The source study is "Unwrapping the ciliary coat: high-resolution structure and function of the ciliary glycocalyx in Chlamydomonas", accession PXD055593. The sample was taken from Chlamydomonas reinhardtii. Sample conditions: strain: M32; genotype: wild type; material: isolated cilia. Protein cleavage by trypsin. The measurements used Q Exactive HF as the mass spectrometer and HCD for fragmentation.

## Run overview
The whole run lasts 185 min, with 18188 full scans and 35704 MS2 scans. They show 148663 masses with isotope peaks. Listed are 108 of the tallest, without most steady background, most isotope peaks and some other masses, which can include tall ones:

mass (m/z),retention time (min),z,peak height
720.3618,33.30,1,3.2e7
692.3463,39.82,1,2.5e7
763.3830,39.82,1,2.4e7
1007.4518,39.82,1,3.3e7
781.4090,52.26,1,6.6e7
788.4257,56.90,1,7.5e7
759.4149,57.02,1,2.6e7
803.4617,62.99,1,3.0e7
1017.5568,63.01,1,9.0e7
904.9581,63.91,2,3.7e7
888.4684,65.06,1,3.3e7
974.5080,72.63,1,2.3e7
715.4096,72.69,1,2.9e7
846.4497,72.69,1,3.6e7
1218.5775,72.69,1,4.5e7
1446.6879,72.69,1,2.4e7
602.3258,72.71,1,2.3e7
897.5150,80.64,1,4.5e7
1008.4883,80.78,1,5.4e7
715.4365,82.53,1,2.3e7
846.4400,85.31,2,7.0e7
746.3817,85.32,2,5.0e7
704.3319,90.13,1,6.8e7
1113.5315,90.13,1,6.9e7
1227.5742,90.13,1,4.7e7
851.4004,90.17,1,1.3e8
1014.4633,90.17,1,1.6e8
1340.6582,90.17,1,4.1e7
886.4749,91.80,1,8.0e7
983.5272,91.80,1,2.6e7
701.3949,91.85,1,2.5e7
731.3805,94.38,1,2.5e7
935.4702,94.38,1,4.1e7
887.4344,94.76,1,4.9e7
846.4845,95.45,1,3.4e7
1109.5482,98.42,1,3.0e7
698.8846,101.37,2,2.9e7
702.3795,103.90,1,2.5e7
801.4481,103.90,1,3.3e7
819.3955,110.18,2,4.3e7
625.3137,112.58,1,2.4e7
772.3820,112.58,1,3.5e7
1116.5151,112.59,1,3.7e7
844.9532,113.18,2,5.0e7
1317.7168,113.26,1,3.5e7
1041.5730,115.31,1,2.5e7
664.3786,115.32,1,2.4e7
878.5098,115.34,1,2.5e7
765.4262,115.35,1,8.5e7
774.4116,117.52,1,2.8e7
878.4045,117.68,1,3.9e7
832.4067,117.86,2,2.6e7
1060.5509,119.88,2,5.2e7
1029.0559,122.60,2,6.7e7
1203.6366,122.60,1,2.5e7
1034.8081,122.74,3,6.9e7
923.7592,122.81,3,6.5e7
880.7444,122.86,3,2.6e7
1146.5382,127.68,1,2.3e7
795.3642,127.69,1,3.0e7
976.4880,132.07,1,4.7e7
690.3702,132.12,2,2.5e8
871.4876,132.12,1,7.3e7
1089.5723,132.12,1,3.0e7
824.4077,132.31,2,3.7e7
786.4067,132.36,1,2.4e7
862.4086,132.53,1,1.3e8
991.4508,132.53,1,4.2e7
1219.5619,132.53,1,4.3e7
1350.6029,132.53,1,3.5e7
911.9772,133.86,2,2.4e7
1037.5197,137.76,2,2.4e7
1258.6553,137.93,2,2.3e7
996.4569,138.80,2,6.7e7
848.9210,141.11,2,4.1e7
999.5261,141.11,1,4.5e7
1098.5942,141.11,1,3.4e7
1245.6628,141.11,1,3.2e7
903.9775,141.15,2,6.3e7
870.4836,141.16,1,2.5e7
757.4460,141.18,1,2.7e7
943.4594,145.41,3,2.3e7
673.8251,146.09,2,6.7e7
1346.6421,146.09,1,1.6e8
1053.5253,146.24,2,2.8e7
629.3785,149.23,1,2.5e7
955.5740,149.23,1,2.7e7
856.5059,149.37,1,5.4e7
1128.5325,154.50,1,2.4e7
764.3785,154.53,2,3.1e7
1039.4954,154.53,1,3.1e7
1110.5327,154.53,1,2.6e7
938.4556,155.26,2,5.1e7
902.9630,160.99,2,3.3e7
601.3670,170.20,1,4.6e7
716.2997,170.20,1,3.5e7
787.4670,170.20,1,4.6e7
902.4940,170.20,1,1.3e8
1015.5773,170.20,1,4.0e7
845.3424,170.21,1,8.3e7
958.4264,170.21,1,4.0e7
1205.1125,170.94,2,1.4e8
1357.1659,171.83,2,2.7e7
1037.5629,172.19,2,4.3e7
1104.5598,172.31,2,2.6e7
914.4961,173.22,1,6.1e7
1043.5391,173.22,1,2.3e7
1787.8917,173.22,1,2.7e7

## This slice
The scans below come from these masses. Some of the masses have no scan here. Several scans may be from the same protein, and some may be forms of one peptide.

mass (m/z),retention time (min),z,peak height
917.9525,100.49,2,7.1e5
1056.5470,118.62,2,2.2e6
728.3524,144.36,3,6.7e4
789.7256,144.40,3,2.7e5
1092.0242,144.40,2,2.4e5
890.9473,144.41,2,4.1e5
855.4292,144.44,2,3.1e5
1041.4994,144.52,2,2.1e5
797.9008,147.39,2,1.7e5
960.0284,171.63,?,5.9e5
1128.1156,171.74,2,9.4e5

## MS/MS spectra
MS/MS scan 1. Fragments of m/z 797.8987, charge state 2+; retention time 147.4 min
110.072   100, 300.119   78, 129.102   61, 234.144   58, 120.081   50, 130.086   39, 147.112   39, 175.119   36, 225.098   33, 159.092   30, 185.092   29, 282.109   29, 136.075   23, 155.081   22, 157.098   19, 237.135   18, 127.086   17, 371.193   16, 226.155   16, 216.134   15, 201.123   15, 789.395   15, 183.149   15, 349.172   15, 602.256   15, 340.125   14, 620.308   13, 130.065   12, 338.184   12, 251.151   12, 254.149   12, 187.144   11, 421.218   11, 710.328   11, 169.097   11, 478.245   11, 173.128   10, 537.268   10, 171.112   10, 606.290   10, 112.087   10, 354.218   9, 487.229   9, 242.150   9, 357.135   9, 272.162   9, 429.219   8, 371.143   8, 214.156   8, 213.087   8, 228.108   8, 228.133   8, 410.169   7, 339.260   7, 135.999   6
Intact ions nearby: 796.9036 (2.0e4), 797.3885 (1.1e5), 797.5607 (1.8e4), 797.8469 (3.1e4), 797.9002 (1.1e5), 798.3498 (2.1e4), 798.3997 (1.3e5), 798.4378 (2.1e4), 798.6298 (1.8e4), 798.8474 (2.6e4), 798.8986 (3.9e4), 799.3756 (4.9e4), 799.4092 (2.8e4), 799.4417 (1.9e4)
Ion assignments: [(147.112, "y1"), (234.144, "y2"), (349.172, "y3"), (606.290, "y5"), (185.092, "b2"), (300.119, "b3"), (789.395, "b8"), (129.102, "y1-H2O"), (130.086, "y1-NH3"), (216.134, "y2-H2O"), (282.109, "b3-H2O"), (157.098, "a2"), (127.086, "internal GP-CO"), (155.081, "internal GP"), (173.128, "internal SL-CO"), (201.123, "internal SL"), (225.098, "internal HS"), (237.135, "internal VH"), (254.149, "internal VGP"), (272.162, "internal SLA"), (338.184, "internal HSL"), (421.218, "internal PVHS"), (110.072, "imm(H)"), (159.092, "imm(W)")]
Leading candidate: PSDVGPVHSLAWDSK
Reliability: confident, 99%
Not ruled out: n/a
From: Uncharacterized protein (CHLRE_01g032150v5, A0A2K3E6T1)

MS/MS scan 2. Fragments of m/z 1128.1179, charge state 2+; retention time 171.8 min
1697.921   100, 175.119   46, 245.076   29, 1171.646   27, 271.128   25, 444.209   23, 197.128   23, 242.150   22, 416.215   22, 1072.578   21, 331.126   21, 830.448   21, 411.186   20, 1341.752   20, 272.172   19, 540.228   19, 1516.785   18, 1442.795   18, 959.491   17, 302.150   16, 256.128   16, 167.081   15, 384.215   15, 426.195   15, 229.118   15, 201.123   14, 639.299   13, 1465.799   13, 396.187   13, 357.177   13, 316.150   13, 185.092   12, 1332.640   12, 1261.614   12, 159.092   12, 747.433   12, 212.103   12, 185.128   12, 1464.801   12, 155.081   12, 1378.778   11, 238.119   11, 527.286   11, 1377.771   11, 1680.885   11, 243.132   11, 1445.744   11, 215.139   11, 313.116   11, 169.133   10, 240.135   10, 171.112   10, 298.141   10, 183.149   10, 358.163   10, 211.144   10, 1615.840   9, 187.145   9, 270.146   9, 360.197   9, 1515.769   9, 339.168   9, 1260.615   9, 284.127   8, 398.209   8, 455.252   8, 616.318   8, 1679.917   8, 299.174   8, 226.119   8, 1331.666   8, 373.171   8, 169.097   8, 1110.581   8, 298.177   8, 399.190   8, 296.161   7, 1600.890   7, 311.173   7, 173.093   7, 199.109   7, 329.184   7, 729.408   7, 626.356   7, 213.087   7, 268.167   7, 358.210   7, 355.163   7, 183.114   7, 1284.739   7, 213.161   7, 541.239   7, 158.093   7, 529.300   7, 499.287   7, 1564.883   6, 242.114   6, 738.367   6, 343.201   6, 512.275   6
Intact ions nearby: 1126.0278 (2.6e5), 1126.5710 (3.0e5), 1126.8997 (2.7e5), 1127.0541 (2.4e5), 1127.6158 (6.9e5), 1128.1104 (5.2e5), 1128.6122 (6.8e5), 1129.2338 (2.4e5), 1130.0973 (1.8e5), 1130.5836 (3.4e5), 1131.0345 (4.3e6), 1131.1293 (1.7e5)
Ion assignments: [(175.119, "y1"), (360.197, "y3"), (616.318, "y5"), (729.408, "y6"), (830.448, "y7"), (959.491, "y8"), (1072.578, "y9"), (1171.646, "y10"), (1284.739, "y11"), (1341.752, "y12"), (1442.795, "y13"), (1697.921, "y16"), (316.150, "b3"), (444.209, "b5"), (158.093, "y1-NH3"), (1679.917, "y16-H2O"), (1680.885, "y16-NH3"), (298.141, "b3-H2O"), (426.195, "b5-H2O"), (416.215, "a5"), (238.119, "internal PSA-H2O"), (242.150, "internal IAG"), (256.128, "internal PSA"), (268.167, "internal GLP"), (298.177, "internal LPS"), (343.201, "internal TIQ"), (357.177, "internal DIAG"), (527.286, "internal PSATGI")]
Leading candidate: SDIAGLPSATGIVLETIQQANR picked at isotope +1
Reliability: confident, 98%
Not ruled out: n/a
From: Uncharacterized protein (CHLRE_01g032150v5, A0A2K3E6T1)

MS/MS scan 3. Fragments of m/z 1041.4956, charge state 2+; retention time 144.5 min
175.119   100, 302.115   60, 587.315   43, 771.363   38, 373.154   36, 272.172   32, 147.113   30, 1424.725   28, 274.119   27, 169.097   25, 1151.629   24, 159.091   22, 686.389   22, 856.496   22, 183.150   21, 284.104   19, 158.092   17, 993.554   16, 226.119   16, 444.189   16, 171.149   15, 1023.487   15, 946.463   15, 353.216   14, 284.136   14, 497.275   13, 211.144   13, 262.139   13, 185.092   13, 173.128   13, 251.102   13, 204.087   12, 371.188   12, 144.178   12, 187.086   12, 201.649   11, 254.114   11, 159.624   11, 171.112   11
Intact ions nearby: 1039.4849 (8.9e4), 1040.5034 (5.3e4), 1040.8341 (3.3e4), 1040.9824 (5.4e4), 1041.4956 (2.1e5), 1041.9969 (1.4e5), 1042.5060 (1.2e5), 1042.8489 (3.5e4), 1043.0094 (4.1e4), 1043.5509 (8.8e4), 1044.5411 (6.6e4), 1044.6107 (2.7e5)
Ion assignments: [(175.119, "y1"), (587.315, "y5"), (686.389, "y6"), (856.496, "y8"), (993.554, "y9"), (1151.629, "y11"), (1424.725, "y14"), (302.115, "b2"), (373.154, "b3"), (444.189, "b4"), (158.092, "y1-NH3"), (284.104, "b2-H2O"), (274.119, "a2"), (171.112, "internal AV"), (183.150, "internal PL-CO"), (211.144, "internal PL"), (159.091, "imm(W)")]
Leading candidate: DWAADVSDAASHAVVPLSDR
Reliability: confident, 99%
Not ruled out: n/a
From: Radial spoke protein 10 (CHLRE_16g690450v5, A0A2K3CU78)

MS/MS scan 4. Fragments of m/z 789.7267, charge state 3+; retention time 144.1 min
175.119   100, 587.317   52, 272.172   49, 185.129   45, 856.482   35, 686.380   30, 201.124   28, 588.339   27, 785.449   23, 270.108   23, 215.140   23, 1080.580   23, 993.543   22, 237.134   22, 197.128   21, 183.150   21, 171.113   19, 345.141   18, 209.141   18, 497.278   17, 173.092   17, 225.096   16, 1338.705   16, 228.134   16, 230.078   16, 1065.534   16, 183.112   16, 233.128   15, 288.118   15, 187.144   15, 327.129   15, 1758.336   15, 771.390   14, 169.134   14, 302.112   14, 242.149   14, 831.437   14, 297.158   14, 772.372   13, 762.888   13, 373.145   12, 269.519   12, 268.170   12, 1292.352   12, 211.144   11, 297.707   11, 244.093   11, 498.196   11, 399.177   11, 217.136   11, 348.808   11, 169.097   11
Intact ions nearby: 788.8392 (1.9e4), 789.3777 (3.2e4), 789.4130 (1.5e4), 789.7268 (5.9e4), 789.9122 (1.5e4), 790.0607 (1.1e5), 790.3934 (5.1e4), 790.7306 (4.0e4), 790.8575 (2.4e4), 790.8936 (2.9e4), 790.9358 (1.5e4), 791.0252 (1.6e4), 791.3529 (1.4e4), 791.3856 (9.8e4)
Relative to scan 3, the neutral mass is about 285.18 Da heavier. Recurring here: that scan's y1, y5, y6, y8 and y9.
Ion assignments: [(175.119, "y1"), (587.317, "y5"), (686.380, "y6"), (785.449, "y7"), (856.482, "y8"), (993.543, "y9"), (497.278, "y9²⁺"), (1080.580, "y10"), (185.129, "b2"), (268.170, "b3-H2O"), (270.108, "internal ATD-H2O"), (288.118, "internal ATD"), (345.141, "internal SDAA")]
Leading candidate: IATDWAADVSDAASHAVVPLSDR
Reliability: fairly confident, 90%
Not ruled out: n/a
From: Radial spoke protein 10 (CHLRE_16g690450v5, A0A2K3CU78)

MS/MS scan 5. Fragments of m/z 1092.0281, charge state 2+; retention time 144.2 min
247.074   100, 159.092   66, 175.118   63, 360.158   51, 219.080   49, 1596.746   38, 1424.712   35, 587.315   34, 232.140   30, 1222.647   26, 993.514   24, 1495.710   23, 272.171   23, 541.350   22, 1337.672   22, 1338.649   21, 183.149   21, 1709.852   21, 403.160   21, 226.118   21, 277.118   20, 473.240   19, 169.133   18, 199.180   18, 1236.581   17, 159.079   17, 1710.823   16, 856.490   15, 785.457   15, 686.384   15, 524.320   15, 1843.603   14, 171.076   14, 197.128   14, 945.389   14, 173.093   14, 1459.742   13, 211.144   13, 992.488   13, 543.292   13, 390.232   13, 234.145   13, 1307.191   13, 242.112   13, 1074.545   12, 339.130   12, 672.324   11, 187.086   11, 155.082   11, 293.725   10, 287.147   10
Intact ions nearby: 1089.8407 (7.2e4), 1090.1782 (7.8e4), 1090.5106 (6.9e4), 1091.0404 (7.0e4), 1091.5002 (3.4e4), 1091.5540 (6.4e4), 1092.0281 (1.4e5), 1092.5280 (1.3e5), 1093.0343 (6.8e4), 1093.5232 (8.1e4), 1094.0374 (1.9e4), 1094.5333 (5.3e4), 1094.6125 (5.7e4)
Compared with scan 3, the neutral mass is about 101.07 Da heavier. Recurring here: scan 3's y1, y5, y6, y8 and y14.
Ion assignments: [(175.118, "y1"), (587.315, "y5"), (686.384, "y6"), (785.457, "y7"), (856.490, "y8"), (1222.647, "y12"), (1337.672, "y13"), (1424.712, "y14"), (1709.852, "y17"), (403.160, "b3"), (1596.746, "b16"), (360.158, "y3-NH3"), (473.240, "y4-NH3"), (159.092, "imm(W)")]
Leading candidate: TDWAADVSDAASHAVVPLSDR
Reliability: confident, 99%
Not ruled out: n/a
From: Radial spoke protein 10 (CHLRE_16g690450v5, A0A2K3CU78)

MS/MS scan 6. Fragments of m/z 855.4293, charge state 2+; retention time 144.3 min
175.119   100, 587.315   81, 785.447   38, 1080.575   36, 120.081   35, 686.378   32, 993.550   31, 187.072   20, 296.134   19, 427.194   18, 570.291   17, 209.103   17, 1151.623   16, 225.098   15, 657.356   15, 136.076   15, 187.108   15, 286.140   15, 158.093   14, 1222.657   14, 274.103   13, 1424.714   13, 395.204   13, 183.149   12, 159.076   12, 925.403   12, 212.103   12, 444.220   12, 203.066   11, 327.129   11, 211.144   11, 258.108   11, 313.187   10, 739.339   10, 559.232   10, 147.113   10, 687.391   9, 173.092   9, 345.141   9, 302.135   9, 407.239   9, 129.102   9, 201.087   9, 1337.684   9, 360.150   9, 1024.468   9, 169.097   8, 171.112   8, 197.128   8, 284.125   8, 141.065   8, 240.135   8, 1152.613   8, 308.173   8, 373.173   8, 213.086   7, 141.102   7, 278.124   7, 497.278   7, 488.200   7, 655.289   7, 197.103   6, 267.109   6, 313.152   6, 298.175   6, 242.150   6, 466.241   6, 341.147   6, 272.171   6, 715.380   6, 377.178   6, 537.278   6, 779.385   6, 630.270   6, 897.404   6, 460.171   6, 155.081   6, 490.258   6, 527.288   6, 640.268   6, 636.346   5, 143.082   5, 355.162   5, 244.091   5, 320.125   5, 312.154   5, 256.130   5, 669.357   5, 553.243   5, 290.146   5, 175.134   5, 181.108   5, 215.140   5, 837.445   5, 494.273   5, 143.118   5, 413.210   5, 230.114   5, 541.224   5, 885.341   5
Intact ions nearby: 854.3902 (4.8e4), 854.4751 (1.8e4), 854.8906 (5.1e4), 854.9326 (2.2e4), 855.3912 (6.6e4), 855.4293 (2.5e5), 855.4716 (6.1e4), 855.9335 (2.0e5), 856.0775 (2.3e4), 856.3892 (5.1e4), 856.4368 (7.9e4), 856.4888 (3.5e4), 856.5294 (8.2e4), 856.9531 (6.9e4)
Compared with scan 3, this peptide measures about 372.13 Da lighter. The peaks in common include scan 3's y1, y5, y6, y9, y11 and y14.
Ion assignments: [(175.119, "y1"), (290.146, "y2"), (377.178, "y3"), (490.258, "y4"), (587.315, "y5"), (686.378, "y6"), (785.447, "y7"), (993.550, "y9"), (497.278, "y9²⁺"), (1080.575, "y10"), (1151.623, "y11"), (1222.657, "y12"), (1337.684, "y13"), (1424.714, "y14"), (187.072, "b2"), (286.140, "b3"), (373.173, "b4"), (488.200, "b5"), (559.232, "b6"), (630.270, "b7"), (925.403, "b10"), (1024.468, "b11"), (158.093, "y1-NH3"), (360.150, "y3-NH3"), (570.291, "y5-NH3"), (355.162, "b4-H2O"), (541.224, "b6-H2O"), (159.076, "a2"), (897.404, "a10"), (143.082, "internal AA"), (143.118, "internal AV-CO"), (169.097, "internal VS-H2O"), (171.112, "internal AV"), (181.108, "internal HA-CO"), (183.149, "internal PL-CO"), (187.108, "internal VS"), (197.103, "internal SH-CO"), (197.128, "internal VP"), (203.066, "internal SD"), (209.103, "internal HA"), (211.144, "internal PL"), (212.103, "internal AAS-H2O"), (225.098, "internal SH"), (230.114, "internal AAS"), (258.108, "internal DAA"), (274.103, "internal SDA"), (278.124, "internal ASH-H2O"), (284.125, "internal DVS-H2O"), (296.134, "internal ASH"), (298.175, "internal PLS"), (302.135, "internal DVS"), (308.173, "internal HAV"), (345.141, "internal SDAA"), (395.204, "internal SHAV"), (407.239, "internal HAVV")]
Leading candidate: ADVSDAASHAVVPLSDR
Reliability: confident, 99%
Not ruled out: n/a
From: Radial spoke protein 10 (CHLRE_16g690450v5, A0A2K3CU78)

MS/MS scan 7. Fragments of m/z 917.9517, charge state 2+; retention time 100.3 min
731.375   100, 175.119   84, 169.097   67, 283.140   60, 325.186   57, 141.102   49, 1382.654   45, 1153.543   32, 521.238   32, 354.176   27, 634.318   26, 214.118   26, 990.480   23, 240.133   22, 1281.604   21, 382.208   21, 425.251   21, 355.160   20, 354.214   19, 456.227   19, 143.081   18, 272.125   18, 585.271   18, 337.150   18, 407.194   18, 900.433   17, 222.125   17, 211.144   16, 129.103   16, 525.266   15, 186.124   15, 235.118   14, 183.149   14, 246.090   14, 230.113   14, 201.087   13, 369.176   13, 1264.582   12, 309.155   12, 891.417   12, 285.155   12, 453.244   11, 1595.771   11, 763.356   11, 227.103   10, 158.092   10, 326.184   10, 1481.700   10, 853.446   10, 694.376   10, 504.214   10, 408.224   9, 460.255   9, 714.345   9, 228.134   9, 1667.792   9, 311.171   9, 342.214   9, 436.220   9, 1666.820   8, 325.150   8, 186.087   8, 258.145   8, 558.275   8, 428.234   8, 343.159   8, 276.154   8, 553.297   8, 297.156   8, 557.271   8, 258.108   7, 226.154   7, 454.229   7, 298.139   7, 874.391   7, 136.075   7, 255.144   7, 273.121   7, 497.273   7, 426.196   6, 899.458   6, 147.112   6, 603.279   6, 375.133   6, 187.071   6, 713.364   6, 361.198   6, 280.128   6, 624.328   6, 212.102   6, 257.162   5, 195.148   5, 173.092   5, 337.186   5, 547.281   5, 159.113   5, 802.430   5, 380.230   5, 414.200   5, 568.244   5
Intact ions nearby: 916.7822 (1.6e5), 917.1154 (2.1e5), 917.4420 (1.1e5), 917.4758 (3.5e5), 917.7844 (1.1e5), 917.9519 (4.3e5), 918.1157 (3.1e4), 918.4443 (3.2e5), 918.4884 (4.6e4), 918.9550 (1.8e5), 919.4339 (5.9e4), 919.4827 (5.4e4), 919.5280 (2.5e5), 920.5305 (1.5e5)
Ion assignments: [(175.119, "y1"), (460.255, "y4"), (547.281, "y5"), (634.318, "y6"), (763.356, "y7"), (891.417, "y8"), (990.480, "y9"), (1153.543, "y10"), (1281.604, "y11"), (1382.654, "y12"), (1481.700, "y13"), (1595.771, "y14"), (1666.820, "y15"), (169.097, "b2"), (240.133, "b3"), (354.176, "b4"), (453.244, "b5"), (158.092, "y1-NH3"), (273.121, "y2-NH3"), (874.391, "y8-NH3"), (1264.582, "y11-NH3"), (222.125, "b3-H2O"), (337.150, "b4-NH3"), (436.220, "b5-NH3"), (141.102, "a2"), (326.184, "a4"), (425.251, "a5"), (258.145, "internal SGL"), (283.140, "internal PAN"), (285.155, "internal ANV"), (382.208, "internal PANV"), (136.075, "imm(Y)")]
Leading candidate: APANVTQYVQESSGLDR
Reliability: confident, 99%
Not ruled out: n/a
From: Uncharacterized protein (CHLRE_01g032150v5, A0A2K3E6T1)

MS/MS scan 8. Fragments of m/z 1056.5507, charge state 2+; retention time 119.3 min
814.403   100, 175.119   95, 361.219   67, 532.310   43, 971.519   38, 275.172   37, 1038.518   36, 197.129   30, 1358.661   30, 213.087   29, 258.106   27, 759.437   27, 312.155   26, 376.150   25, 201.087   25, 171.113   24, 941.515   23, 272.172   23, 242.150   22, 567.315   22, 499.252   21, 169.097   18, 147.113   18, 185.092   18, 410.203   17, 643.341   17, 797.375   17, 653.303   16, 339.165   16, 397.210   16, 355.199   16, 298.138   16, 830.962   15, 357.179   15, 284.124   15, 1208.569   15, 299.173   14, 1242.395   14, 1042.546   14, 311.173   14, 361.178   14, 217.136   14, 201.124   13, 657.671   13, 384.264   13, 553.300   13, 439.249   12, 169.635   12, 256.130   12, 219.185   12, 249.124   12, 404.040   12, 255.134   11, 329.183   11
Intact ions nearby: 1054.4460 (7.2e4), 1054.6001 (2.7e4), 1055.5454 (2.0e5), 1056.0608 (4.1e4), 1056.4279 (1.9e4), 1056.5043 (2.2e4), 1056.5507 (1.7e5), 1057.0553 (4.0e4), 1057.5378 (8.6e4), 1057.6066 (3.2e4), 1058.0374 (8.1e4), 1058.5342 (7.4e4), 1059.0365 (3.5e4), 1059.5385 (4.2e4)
Ion assignments: [(147.113, "y1"), (275.172, "y3"), (532.310, "y6"), (759.437, "y8"), (971.519, "y10"), (1042.546, "y11"), (171.113, "b2"), (242.150, "b3"), (499.252, "b6"), (201.124, "y2-NH3"), (643.341, "y7-NH3"), (258.106, "internal GAE"), (284.124, "internal APD"), (299.173, "internal AGLG"), (312.155, "internal PDV"), (329.183, "internal SLGA")]
Leading candidate: LGAEAGLGLDTAAPDVQGSLGAK picked at isotope +1
Reliability: fairly confident, 90%
Not ruled out: n/a
From: Uncharacterized protein (CHLRE_01g032150v5, A0A2K3E6T1)

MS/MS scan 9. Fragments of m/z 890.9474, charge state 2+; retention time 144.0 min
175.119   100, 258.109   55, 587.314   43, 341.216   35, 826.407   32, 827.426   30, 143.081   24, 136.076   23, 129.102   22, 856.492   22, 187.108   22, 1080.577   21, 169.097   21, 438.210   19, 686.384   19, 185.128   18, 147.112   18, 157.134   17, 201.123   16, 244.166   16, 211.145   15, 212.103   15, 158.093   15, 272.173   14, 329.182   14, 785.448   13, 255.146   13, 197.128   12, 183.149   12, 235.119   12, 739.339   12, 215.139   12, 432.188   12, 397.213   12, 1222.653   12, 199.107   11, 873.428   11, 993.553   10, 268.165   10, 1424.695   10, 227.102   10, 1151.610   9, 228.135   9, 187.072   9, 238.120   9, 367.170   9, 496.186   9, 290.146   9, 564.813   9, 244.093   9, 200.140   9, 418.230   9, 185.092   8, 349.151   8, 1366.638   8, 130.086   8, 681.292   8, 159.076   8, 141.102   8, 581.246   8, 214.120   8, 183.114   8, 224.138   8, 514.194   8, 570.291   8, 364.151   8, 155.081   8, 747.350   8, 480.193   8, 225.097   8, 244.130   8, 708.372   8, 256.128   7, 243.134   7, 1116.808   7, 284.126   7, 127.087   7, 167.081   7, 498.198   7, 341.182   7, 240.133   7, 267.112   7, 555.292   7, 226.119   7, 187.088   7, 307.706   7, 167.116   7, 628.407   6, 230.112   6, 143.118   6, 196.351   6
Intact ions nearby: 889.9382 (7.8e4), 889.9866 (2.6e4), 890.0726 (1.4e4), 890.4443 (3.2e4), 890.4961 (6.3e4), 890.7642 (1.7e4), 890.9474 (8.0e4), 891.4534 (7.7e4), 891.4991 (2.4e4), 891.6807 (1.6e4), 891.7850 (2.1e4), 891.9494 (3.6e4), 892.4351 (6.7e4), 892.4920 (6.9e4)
Compared with scan 6, the neutral mass is about 71.04 Da heavier. The two peak together, so the shorter may have broken off the longer in the ion source. Shared peaks include scan 6's y5, y6, y7, y9, y10, y11, y12 and y14. Moved by the same mass: that scan's b2 to 258.109 (b3 here).
Ion assignments: [(175.119, "y1"), (290.146, "y2"), (587.314, "y5"), (686.384, "y6"), (785.448, "y7"), (856.492, "y8"), (993.553, "y9"), (1080.577, "y10"), (1151.610, "y11"), (1222.653, "y12"), (1424.695, "y14"), (143.081, "b2"), (258.109, "b3"), (158.093, "y1-NH3"), (570.291, "y5-NH3"), (230.112, "a3"), (367.170, "internal AASH")]
Leading candidate: AADVSDAASHAVVPLSDR
Reliability: confident, 99%
Not ruled out: n/a
From: Radial spoke protein 10 (CHLRE_16g690450v5, A0A2K3CU78)

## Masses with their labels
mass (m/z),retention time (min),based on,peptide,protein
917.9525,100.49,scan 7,APANVTQYVQESSGLDR,Uncharacterized protein (A0A2K3E6T1)
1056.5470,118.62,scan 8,LGAEAGLGLDTAAPDVQGSLGAK picked at isotope +1,Uncharacterized protein (A0A2K3E6T1)
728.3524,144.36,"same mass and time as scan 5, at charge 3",TDWAADVSDAASHAVVPLSDR,Radial spoke protein 10 (A0A2K3CU78)
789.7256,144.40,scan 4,IATDWAADVSDAASHAVVPLSDR,Radial spoke protein 10 (A0A2K3CU78)
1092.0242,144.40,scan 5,TDWAADVSDAASHAVVPLSDR,Radial spoke protein 10 (A0A2K3CU78)
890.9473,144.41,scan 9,AADVSDAASHAVVPLSDR,Radial spoke protein 10 (A0A2K3CU78)
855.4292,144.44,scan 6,ADVSDAASHAVVPLSDR,Radial spoke protein 10 (A0A2K3CU78)
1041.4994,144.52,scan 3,DWAADVSDAASHAVVPLSDR,Radial spoke protein 10 (A0A2K3CU78)
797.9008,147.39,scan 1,PSDVGPVHSLAWDSK,Uncharacterized protein (A0A2K3E6T1)
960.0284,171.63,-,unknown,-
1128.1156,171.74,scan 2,SDIAGLPSATGIVLETIQQANR picked at isotope +1,Uncharacterized protein (A0A2K3E6T1)

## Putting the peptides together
- Scans 1, 2, 7 and 8: 4 peptides of Uncharacterized protein (CHLRE_01g032150v5, A0A2K3E6T1). These scans cover residues 95-109, 291-307, 573-594 and 802-824 of its 900 residues.
- Scans 3, 4, 5, 6 and 9: 5 peptides of Radial spoke protein 10 (CHLRE_16g690450v5, A0A2K3CU78). These scans cover residues 647-669 of its 761 residues.